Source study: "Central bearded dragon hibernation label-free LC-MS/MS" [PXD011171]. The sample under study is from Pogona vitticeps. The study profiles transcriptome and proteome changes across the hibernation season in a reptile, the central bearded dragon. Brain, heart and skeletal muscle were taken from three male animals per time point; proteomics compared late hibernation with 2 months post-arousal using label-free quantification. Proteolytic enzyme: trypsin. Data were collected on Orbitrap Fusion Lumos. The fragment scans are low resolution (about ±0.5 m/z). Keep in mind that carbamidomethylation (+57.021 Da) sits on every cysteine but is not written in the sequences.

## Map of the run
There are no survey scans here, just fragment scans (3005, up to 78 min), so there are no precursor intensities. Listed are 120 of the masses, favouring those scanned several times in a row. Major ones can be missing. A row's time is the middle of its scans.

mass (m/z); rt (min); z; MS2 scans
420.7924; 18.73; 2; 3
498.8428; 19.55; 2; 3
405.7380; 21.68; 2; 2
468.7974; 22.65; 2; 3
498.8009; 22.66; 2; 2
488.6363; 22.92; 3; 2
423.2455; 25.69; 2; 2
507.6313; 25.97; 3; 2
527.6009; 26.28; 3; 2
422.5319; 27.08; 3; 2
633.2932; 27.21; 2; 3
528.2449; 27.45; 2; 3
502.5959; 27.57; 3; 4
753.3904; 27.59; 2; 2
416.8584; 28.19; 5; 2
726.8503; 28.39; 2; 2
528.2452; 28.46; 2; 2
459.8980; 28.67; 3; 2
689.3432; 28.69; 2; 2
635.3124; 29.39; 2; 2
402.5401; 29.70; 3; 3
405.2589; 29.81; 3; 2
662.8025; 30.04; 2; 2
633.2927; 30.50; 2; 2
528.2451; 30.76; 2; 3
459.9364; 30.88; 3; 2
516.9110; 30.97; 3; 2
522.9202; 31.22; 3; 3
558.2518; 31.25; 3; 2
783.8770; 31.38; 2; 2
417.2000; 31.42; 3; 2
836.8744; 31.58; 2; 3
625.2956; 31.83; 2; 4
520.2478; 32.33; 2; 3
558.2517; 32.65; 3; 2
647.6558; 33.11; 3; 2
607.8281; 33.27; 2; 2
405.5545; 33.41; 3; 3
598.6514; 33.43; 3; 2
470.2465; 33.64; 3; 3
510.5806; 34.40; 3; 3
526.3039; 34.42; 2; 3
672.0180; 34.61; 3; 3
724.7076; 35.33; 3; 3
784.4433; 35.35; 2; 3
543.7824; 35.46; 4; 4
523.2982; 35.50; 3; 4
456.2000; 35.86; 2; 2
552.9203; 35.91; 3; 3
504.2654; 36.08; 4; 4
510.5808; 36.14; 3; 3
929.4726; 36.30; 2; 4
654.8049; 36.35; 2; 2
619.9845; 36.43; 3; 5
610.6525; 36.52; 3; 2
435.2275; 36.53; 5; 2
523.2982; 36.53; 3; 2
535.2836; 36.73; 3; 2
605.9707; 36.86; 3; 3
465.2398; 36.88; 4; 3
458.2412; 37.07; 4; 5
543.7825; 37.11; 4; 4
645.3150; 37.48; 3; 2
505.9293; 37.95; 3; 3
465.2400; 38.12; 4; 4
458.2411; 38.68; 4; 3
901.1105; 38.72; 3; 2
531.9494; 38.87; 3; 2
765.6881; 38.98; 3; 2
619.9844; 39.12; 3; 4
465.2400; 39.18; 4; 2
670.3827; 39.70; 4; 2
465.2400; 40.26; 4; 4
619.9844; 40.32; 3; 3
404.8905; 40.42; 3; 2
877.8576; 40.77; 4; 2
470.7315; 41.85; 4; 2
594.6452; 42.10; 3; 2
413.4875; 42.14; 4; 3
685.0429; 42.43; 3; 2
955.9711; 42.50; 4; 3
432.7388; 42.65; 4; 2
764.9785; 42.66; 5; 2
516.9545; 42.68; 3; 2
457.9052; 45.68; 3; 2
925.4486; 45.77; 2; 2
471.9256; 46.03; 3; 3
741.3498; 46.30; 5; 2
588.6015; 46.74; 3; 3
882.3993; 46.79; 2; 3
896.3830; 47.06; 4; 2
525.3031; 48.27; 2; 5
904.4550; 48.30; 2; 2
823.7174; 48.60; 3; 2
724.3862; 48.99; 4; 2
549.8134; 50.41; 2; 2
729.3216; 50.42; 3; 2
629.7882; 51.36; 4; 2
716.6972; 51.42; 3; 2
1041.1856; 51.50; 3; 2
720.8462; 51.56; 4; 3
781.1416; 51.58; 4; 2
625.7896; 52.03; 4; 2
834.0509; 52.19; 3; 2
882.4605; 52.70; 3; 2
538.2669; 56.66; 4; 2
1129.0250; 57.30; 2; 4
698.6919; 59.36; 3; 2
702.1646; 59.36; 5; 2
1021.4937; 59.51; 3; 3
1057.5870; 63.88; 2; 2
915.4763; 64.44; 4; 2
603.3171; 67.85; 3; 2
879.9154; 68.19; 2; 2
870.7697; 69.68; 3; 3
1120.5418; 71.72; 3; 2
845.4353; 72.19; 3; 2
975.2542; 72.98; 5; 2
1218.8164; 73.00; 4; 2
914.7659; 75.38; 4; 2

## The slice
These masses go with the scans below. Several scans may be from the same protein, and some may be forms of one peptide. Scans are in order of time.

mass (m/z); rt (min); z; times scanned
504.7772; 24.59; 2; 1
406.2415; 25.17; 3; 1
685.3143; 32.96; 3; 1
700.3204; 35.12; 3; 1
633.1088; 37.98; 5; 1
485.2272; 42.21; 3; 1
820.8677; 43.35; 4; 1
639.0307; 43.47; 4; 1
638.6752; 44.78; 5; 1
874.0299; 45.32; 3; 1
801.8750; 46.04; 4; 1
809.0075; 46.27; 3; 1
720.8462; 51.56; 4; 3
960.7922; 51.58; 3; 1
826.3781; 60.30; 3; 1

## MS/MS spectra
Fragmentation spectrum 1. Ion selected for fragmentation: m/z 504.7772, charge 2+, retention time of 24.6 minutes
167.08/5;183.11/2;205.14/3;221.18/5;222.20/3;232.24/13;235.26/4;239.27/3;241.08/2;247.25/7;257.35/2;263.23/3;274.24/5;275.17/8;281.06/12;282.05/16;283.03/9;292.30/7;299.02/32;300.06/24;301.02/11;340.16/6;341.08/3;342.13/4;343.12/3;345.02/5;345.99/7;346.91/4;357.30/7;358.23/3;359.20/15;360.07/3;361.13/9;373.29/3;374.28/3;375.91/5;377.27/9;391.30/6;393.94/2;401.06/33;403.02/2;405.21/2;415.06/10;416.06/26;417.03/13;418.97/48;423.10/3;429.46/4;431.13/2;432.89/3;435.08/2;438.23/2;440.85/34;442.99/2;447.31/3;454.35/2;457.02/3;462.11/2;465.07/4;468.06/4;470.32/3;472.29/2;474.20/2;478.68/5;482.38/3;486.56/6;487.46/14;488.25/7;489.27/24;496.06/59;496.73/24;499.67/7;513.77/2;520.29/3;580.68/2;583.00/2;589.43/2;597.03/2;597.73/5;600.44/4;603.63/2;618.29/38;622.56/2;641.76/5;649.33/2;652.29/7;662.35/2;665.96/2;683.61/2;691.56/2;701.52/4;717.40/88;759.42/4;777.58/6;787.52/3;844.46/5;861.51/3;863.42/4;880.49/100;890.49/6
Possible identities:
- KYVEKEGR - 0.99
Peak identities: 232.24 y2, 274.24 b2-H2O, 275.17 b2-NH3, 359.20 y6++, 361.13 y3, 373.29 b3-H2O, 391.30 b3, 440.85 y7++, 472.29 y4-NH3, 489.27 y4, 496.06 p-H2O++, 496.73 p-NH3++, 520.29 b4, 618.29 y5, 717.40 y6, 759.42 b6-H2O, 863.42 y7-NH3, 880.49 y7

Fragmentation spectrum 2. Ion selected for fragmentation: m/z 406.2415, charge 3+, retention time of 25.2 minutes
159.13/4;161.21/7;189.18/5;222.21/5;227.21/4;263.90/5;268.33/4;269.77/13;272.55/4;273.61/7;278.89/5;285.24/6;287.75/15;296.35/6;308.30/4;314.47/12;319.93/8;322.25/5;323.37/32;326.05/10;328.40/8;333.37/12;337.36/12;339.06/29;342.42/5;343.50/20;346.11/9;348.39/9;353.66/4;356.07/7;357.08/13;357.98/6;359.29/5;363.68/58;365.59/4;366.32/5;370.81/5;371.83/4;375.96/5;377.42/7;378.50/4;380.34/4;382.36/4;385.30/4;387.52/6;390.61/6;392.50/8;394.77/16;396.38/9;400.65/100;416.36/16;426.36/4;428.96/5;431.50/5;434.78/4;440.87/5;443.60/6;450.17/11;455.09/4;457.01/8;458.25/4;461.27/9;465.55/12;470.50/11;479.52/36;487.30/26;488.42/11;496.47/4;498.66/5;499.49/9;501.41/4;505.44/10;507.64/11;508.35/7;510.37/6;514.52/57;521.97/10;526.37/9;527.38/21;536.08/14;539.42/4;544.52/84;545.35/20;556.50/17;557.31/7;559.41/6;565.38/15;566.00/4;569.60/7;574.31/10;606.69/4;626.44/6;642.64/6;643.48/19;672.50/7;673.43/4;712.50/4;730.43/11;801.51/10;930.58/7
Possible identities: unidentified

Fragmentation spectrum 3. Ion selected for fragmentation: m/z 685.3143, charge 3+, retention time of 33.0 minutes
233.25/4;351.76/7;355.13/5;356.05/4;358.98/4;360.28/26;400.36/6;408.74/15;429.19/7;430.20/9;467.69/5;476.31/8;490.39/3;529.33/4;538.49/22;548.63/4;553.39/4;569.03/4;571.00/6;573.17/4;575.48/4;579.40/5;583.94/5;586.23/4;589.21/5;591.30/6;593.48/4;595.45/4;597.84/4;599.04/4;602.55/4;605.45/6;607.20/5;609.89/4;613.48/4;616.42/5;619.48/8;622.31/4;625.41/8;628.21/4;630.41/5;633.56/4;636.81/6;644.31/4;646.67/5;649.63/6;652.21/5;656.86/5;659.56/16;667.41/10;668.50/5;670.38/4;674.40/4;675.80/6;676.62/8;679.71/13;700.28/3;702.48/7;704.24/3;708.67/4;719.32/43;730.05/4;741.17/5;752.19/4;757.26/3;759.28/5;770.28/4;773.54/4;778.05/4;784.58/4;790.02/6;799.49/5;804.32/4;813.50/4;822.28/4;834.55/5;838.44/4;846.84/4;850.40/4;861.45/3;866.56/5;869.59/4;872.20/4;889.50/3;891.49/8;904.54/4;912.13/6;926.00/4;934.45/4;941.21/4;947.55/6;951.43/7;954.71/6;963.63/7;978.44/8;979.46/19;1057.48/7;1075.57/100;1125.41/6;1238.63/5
Possible identities:
- SRSCNNPYPSAGGRSCVGK - 0.95
Peak identities: 360.28 b6++, 408.74 b7++, 538.49 y11++, 659.56 y13-H2O++, 679.71 p-H2O+++, 719.32 b6, 891.49 y9, 978.44 y10, 979.46 b8, 1075.57 y11, 1238.63 y12

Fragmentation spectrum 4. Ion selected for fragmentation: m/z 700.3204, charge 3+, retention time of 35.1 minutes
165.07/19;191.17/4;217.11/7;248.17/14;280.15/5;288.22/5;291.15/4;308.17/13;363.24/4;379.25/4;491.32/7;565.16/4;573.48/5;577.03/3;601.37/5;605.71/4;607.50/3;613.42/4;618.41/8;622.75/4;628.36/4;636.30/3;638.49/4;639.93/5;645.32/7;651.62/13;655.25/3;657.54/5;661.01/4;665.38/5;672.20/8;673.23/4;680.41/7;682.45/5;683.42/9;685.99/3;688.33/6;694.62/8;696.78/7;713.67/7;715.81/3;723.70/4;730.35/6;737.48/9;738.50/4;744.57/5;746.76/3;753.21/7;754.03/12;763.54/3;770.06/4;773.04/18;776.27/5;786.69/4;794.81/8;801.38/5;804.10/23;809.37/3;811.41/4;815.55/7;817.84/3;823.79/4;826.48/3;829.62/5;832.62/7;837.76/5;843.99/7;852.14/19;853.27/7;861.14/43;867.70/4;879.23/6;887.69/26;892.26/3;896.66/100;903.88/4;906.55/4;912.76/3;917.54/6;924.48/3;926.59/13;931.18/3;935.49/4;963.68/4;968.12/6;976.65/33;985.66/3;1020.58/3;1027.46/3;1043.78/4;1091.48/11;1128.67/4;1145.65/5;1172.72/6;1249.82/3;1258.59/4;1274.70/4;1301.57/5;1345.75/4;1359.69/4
Possible identities:
- FCANTCAECRKPIGADTK - 0.99
Peak identities: 248.17 y2, 280.15 a2, 308.17 b2, 363.24 y3, 379.25 b3, 491.32 y5, 573.48 y10++, 651.62 y17+++ or b17+++, 683.42 y7-H2O, 694.62 p-H2O+++, 794.81 y14-H2O++, 804.10 y14++, 829.62 y8, 852.14 y15-H2O++, 861.14 y15++, 887.69 y16-H2O++, 896.66 y16++, 926.59 b16++, 976.65 y17++, 985.66 y9, 1145.65 y10, 1274.70 y11, 1345.75 y12

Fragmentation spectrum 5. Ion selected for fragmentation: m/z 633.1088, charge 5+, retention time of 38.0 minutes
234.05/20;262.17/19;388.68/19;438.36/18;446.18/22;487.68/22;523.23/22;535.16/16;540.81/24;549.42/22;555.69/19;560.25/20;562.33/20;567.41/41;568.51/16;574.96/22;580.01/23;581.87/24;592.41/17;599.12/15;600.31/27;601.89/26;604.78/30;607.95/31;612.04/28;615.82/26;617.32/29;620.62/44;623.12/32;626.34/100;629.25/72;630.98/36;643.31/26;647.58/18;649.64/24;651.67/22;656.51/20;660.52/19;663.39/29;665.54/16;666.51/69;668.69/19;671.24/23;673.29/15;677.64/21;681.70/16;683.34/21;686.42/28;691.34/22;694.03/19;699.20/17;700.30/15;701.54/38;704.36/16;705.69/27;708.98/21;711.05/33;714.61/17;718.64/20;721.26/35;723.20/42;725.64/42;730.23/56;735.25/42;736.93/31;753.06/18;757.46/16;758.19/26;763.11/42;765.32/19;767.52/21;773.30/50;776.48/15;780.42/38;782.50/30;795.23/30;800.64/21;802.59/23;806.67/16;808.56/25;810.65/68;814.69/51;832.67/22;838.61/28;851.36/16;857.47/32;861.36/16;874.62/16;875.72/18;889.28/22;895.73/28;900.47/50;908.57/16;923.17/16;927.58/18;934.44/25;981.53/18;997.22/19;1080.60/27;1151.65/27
Possible identities:
- CTTTEGAPHCKGCLKPIVAGDQNVEYKK - 0.99
Peak identities: 234.05 a2, 262.17 b2, 438.36 y3, 446.18 b4-H2O, 567.41 y4, 568.51 y4 M+1, 666.51 y5, 721.26 b7, 780.42 y6, 795.23 y14++, 814.69 y21+++, 857.47 y23+++, 908.57 y7, 1080.60 y9, 1151.65 y10

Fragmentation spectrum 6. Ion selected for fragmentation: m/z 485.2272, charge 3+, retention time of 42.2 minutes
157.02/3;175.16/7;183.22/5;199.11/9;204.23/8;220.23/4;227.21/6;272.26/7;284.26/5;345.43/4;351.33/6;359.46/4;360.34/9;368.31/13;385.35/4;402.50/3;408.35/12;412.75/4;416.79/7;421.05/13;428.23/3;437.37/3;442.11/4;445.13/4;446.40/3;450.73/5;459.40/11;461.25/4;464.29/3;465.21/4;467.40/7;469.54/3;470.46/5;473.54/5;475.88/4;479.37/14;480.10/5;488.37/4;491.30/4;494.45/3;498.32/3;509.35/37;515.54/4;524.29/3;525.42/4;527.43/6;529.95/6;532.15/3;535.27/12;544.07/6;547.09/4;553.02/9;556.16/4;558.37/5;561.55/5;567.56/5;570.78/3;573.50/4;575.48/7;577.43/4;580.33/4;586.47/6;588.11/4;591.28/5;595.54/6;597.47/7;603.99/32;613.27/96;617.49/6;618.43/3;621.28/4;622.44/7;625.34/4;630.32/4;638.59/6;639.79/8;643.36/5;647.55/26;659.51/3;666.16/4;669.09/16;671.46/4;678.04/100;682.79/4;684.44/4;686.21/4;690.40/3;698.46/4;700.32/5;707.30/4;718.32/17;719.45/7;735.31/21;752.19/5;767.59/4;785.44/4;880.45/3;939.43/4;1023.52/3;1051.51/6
Possible identities:
- CSGCRNPITGFGK - 0.99
Peak identities: 204.23 y2, 360.34 y7++, 368.31 b6++, 465.21 b4, 479.37 p-H2O+++, 491.30 y5-H2O, 509.35 y5, 603.99 y11++, 621.28 b5, 622.44 y6, 647.55 y12++, 718.32 b6-NH3, 735.31 b6

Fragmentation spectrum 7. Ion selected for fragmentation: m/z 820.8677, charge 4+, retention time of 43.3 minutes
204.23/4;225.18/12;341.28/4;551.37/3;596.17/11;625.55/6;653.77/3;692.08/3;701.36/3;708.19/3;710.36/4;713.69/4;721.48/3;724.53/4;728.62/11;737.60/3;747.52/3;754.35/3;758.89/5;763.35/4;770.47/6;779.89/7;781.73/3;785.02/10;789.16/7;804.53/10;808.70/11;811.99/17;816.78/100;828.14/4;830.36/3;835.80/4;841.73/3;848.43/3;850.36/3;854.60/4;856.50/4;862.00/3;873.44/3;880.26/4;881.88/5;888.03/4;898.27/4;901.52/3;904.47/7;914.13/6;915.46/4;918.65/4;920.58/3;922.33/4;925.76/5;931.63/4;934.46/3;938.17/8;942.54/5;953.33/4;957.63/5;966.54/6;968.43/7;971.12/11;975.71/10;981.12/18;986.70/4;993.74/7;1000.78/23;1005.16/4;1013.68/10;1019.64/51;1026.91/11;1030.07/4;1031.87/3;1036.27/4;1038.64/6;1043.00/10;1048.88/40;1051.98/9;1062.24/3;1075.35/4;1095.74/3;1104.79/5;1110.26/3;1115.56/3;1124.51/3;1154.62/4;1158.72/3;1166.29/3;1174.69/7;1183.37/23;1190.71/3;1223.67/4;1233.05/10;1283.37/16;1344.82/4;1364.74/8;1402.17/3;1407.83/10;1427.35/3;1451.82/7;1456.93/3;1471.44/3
Possible identities:
- HSGPSSYTVGTMSDRFDCHYCRQPLHGK - 0.99
Peak identities: 204.23 y2, 225.18 b2, 341.28 y3, 551.37 y5, 728.62 y11++, 981.12 b25+++, 1000.78 y25+++, 1013.68 y26-H2O+++, 1019.64 y26+++, 1038.64 y16++, 1048.88 y27+++, 1154.62 y18++, 1158.72 y9, 1183.37 y19++, 1233.05 y20++, 1283.37 y21++, 1364.74 y22++, 1407.83 b14 or y23++, 1451.82 y24++

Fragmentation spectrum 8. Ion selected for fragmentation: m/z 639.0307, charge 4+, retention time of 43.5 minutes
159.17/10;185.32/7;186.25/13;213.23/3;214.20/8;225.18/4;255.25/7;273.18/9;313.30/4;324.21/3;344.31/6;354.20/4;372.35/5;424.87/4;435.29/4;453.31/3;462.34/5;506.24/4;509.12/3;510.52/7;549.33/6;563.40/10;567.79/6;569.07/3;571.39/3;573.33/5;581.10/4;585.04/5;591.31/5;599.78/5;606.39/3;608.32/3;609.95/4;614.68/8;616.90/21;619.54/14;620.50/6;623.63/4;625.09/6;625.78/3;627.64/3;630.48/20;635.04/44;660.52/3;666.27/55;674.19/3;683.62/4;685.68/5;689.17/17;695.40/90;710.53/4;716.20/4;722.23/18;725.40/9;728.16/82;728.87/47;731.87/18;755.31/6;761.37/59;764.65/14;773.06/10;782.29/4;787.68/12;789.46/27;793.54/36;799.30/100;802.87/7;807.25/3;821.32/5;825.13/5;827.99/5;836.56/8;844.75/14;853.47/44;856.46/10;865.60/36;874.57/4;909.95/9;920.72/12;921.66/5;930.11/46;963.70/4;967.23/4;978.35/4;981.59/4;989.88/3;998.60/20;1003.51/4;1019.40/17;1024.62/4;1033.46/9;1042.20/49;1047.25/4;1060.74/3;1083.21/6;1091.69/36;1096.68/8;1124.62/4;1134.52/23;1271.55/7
Possible identities:
- GTNVVSHEGQSWHDYCFNCKK - 0.99
Peak identities: 255.25 b3-H2O, 273.18 b3, 354.20 b4-H2O, 372.35 b4, 435.29 y3, 453.31 b5-H2O, 549.33 y4, 666.27 y15+++, 695.40 b7, 710.53 b13++, 728.16 y17+++, 761.37 y18+++, 773.06 y11++, 799.30 y19+++, 856.46 y6, 865.60 y13++, 930.11 y14++, 998.60 y15++, 1019.40 y7, 1042.20 y16++, 1091.69 y17++, 1096.68 b11, 1134.52 y8, 1271.55 y9

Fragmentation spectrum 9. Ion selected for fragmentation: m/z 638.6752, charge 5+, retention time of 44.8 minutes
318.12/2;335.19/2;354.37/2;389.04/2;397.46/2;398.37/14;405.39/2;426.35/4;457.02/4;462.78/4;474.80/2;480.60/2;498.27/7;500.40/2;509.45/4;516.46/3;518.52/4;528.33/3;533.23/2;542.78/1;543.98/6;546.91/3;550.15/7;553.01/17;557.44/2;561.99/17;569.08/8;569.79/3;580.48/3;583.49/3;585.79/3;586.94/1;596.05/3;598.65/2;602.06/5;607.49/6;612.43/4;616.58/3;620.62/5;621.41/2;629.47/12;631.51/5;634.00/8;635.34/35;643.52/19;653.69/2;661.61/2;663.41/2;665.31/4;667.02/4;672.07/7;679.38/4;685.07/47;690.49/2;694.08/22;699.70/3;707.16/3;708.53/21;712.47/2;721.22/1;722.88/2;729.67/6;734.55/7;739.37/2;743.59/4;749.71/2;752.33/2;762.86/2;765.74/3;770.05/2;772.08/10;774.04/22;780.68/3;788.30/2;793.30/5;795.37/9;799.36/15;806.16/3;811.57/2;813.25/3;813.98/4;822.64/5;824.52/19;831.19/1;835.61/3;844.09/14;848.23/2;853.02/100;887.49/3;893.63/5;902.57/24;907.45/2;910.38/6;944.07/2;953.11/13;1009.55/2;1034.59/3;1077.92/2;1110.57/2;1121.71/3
Possible identities:
- [Acetyl]-AYHRHSGPSSYTVGTMSDRFDCHYCR - 0.99
Peak identities: 498.27 y3, 561.99 b10++, 569.08 y13+++, 635.34 y4, 643.52 b11++, 685.07 b12-H2O++, 694.08 b12++, 708.53 y10++, 772.08 b14++, 774.04 y11++, 795.37 y5, 799.36 b21+++ or y20+++, 824.52 y12++, 844.09 y13-H2O++, 853.02 y13++, 902.57 y14++, 910.38 y6, 953.11 y15++

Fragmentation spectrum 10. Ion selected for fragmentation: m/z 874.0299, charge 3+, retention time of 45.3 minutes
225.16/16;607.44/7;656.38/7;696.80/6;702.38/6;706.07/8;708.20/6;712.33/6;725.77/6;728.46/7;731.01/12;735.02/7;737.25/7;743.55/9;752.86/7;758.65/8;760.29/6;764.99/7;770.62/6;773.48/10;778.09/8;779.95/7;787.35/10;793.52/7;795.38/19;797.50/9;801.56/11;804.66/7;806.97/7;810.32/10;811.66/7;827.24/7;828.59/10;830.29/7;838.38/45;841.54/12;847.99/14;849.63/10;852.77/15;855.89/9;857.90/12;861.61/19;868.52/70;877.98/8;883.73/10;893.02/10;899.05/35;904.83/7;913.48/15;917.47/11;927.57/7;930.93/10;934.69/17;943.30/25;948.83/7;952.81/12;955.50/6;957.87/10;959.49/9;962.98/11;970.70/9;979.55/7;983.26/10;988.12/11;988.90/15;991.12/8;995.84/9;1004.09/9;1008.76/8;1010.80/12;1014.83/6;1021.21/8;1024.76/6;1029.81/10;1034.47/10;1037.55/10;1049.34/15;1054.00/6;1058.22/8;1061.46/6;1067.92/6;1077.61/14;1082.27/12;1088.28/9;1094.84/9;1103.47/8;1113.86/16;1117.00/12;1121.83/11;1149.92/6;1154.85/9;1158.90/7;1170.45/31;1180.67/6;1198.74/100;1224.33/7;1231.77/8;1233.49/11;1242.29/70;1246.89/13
Relative to scan 7, the neutral mass is about 660.37 Da lighter. The peaks in common include scan 7's b2. Moved by the same mass, divided by the ion's charge: that scan's y19++ to 852.77 (y13++ here), y21++ to 952.81 (y15++ here), y22++ to 1034.47 (y16++ here), y24++ to 1121.83 (y18++ here), y27+++ to 828.59 (y21+++ here).
Possible identities:
- HSGPSSYTVGTMSDRFDCHYCR - 0.99
Peak identities: 225.16 b2, 607.44 y8++, 795.38 y5, 828.59 y21+++, 852.77 y13++, 855.89 b16++, 913.48 b17++, 952.81 y15++, 955.50 b10-H2O, 1034.47 y16++, 1121.83 y18++, 1170.45 y19++, 1198.74 y20++, 1242.29 y21++

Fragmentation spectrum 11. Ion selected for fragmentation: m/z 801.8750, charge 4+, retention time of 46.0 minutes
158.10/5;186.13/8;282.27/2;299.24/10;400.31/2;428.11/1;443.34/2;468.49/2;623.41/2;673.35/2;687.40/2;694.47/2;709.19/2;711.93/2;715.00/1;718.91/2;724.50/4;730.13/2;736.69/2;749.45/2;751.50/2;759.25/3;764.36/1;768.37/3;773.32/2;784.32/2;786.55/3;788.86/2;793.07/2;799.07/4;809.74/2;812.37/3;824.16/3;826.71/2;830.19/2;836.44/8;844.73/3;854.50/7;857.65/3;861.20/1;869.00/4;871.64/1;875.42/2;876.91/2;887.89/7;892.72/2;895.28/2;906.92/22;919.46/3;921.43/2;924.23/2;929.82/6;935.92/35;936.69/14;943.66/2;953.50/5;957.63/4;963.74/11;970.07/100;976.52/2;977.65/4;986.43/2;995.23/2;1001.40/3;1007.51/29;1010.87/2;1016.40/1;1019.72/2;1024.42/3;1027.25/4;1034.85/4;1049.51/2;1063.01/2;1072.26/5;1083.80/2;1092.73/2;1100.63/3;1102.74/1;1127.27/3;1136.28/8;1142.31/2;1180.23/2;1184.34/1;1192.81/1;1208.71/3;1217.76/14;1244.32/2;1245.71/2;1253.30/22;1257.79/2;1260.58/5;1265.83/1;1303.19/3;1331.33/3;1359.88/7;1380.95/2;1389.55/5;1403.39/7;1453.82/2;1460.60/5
Possible identities:
- NAITSGGVAYQERPYHAECFVCATCSKK - 0.99
Peak identities: 158.10 a2, 186.13 b2, 299.24 b3, 400.31 b4, 694.47 y6, 836.44 y7-H2O, 854.50 y7, 906.92 y23+++, 935.92 y24+++, 953.50 y8, 1007.51 y16++ or y26+++, 1072.26 y17++, 1100.63 y9, 1136.28 y18++, 1217.76 y19++, 1253.30 y20++, 1260.58 y10, 1331.33 y22++, 1359.88 y23++, 1389.55 y11, 1403.39 y24++, 1453.82 y25++, 1460.60 y12

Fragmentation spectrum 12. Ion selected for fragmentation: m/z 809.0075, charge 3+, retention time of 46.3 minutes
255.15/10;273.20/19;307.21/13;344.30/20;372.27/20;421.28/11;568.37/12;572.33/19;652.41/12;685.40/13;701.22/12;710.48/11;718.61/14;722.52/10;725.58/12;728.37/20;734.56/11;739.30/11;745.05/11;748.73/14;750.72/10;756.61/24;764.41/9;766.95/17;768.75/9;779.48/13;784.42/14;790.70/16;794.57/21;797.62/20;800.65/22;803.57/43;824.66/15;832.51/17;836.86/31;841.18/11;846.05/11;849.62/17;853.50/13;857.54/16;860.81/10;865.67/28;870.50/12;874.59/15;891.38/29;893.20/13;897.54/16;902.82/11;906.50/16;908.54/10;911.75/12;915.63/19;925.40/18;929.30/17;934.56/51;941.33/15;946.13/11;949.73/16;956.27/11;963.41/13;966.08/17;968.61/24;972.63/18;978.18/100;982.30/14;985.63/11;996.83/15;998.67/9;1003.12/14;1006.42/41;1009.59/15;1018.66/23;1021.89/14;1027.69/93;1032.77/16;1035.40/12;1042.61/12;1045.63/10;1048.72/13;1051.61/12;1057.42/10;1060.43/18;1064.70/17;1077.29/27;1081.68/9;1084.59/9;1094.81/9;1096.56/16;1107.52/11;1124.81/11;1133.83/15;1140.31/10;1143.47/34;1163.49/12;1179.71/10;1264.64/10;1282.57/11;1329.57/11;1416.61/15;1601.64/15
Against scan 8, the neutral mass is about 128.09 Da lighter. The peaks in common include scan 8's b3, b4, b11 and b13++. Shifted by that mass: that scan's y3 to 307.21 (y2 here), y4 to 421.28 (y3 here), y6 to 728.37 (y5 here), y7 to 891.38 (y6 here), y8 to 1006.42 (y7 here).
Possible identities:
- GTNVVSHEGQSWHDYCFNCK - 0.99
Peak identities: 255.15 b3-H2O, 273.20 b3, 307.21 y2, 372.27 b4, 421.28 y3, 568.37 y4, 710.48 b13++, 728.37 y5, 849.62 b15++, 853.50 a9, 891.38 y6, 934.56 y14++, 978.18 y15++, 1003.12 b17++, 1006.42 y7, 1009.59 b10, 1027.69 y16++, 1077.29 y17++, 1096.56 b11, 1143.47 y8, 1264.64 b12-H2O, 1282.57 b12, 1329.57 y9, 1416.61 y10, 1601.64 y12

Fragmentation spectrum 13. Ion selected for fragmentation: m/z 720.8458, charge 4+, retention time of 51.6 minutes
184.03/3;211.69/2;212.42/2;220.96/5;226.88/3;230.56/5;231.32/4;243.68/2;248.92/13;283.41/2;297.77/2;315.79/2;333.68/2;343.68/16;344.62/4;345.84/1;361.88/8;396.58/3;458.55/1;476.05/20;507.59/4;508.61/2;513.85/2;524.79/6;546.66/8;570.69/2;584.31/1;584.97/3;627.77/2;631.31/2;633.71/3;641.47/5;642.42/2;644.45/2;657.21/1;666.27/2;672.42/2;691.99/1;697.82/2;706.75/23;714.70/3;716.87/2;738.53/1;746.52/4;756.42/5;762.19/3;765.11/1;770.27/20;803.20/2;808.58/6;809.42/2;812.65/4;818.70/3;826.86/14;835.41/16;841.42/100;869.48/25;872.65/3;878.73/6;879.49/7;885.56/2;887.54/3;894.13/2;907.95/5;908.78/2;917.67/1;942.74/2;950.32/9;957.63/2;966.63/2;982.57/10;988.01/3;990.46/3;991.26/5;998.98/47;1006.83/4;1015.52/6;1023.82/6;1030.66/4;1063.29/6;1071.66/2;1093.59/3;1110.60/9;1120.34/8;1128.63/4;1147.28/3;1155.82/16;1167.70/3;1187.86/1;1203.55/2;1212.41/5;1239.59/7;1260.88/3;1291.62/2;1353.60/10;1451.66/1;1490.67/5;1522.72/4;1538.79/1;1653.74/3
Possible identities:
- CSIPLANKPFVYHNEQIYCAPCAK - 0.99
Peak identities: 706.75 y6, 756.42 b7, 835.41 b21+++ or y21-NH3+++, 869.48 y7, 950.32 b16++, 982.57 y8, 998.98 y16++, 1006.83 b17++, 1063.29 y17++, 1093.59 y9-NH3, 1110.60 y9, 1120.34 y18++, 1128.63 b10, 1155.82 y19++, 1212.41 y20++, 1239.59 y10, 1260.88 y21++, 1353.60 y11, 1490.67 y12, 1653.74 y13

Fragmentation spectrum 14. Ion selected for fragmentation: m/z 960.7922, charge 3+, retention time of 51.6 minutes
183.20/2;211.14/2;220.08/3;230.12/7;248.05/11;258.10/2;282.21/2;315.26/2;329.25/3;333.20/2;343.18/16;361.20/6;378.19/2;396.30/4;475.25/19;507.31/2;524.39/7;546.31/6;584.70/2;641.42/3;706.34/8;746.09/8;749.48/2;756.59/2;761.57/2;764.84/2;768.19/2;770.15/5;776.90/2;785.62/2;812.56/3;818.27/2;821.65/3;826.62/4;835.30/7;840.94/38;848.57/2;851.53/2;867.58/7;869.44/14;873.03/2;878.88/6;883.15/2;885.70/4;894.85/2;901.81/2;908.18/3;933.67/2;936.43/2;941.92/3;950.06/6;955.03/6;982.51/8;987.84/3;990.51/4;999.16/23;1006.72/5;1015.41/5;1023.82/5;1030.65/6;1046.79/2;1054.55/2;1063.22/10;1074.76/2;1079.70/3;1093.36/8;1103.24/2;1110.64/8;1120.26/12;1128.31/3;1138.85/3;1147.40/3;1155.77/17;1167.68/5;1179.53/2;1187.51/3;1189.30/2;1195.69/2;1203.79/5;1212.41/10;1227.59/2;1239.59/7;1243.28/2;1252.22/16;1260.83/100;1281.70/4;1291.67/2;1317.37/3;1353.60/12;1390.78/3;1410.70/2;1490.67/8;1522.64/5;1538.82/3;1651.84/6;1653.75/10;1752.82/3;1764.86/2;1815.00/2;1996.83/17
The same neutral mass as scan 13, at another charge and at about the same time. Recurring here: that scan's y12, y13, y16++, y17++, y18++, y19++, y20++ and y21++.
Possible identities:
- CSIPLANKPFVYHNEQIYCAPCAK - 0.99
Peak identities: 220.08 a2, 230.12 b2-H2O, 248.05 b2, 333.20 a3, 343.18 b3-H2O, 378.19 y3, 475.25 y4, 546.31 y5, 706.34 y6, 746.09 y12++, 821.65 b14++, 840.94 y21+++, 869.44 y7, 950.06 b16++, 982.51 y8, 999.16 y16++, 1006.72 b17++, 1063.22 y17++, 1120.26 y18++, 1155.77 y19++, 1212.41 y20++, 1227.59 b11, 1239.59 y10, 1252.22 b21++, 1260.83 y21++, 1317.37 y22++, 1353.60 y11, 1390.78 b12, 1490.67 y12, 1653.75 y13, 1752.82 y14, 1996.83 y16

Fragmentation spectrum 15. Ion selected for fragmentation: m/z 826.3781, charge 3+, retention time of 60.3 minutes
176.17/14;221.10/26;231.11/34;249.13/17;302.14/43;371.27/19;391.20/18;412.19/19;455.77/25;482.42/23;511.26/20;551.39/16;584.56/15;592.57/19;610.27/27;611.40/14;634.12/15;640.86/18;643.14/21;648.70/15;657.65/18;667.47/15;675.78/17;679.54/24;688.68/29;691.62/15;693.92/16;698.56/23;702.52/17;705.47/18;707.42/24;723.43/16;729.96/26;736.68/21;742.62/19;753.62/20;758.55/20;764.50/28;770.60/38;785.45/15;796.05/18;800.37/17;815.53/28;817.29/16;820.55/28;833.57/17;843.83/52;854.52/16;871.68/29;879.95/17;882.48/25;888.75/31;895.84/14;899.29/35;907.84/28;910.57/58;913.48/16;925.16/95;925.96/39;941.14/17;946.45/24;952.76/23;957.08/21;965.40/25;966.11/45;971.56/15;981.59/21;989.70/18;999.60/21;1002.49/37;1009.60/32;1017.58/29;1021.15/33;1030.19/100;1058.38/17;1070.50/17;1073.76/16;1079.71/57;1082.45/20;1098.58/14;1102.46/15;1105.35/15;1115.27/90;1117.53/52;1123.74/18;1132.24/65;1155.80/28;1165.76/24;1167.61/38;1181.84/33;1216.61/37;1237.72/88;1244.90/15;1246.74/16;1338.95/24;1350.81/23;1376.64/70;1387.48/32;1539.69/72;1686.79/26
Possible identities:
- FTAVEDQFYCVDCYKSFVAK - 0.99
Peak identities: 221.10 a2, 231.11 b2-H2O, 249.13 b2, 302.14 b3-H2O, 391.20 a4, 551.39 y5, 679.54 y6, 688.68 y11++, 770.60 y12++, 820.55 p-H2O+++, 843.83 y13++, 907.84 y14++, 965.40 y15++, 1002.49 y8, 1030.19 y16++, 1079.71 y17++, 1115.27 y18++, 1117.53 y9, 1165.76 y19++, 1216.61 y10, 1376.64 y11, 1539.69 y12, 1686.79 y13

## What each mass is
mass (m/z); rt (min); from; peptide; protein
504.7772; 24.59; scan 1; KYVEKEGR; FHL1
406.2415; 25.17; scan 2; unlabelled; -
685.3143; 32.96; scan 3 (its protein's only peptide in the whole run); SRSCNNPYPSAGGRSCVGK; Complement component C7 (A0ABM5FU20) (rests on one peptide)
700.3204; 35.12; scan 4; FCANTCAECRKPIGADTK; FHL1
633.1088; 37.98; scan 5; CTTTEGAPHCKGCLKPIVAGDQNVEYKK; FHL1
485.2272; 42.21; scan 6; CSGCRNPITGFGK; FHL1
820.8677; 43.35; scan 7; HSGPSSYTVGTMSDRFDCHYCRQPLHGK; FHL1
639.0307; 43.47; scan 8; GTNVVSHEGQSWHDYCFNCKK; FHL1
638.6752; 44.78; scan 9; [Acetyl]-AYHRHSGPSSYTVGTMSDRFDCHYCR; FHL1
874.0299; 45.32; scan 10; HSGPSSYTVGTMSDRFDCHYCR; FHL1
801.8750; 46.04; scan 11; NAITSGGVAYQERPYHAECFVCATCSKK; FHL1
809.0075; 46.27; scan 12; GTNVVSHEGQSWHDYCFNCK; FHL1
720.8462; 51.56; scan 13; CSIPLANKPFVYHNEQIYCAPCAK; FHL1
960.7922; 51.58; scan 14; CSIPLANKPFVYHNEQIYCAPCAK; FHL1
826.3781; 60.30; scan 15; FTAVEDQFYCVDCYKSFVAK; FHL1

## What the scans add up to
- Scans 1, 4, 5, 6, 7, 8, 9, 10, 11, 12, 13, 14 and 15: 12 peptides of Four and a half LIM domains protein 1 (FHL1, A0A6J0V5X6). These scans cover residues 2-41, 51-68, 109-136, 184-211, 217-236 and 238-295 of its 297 residues.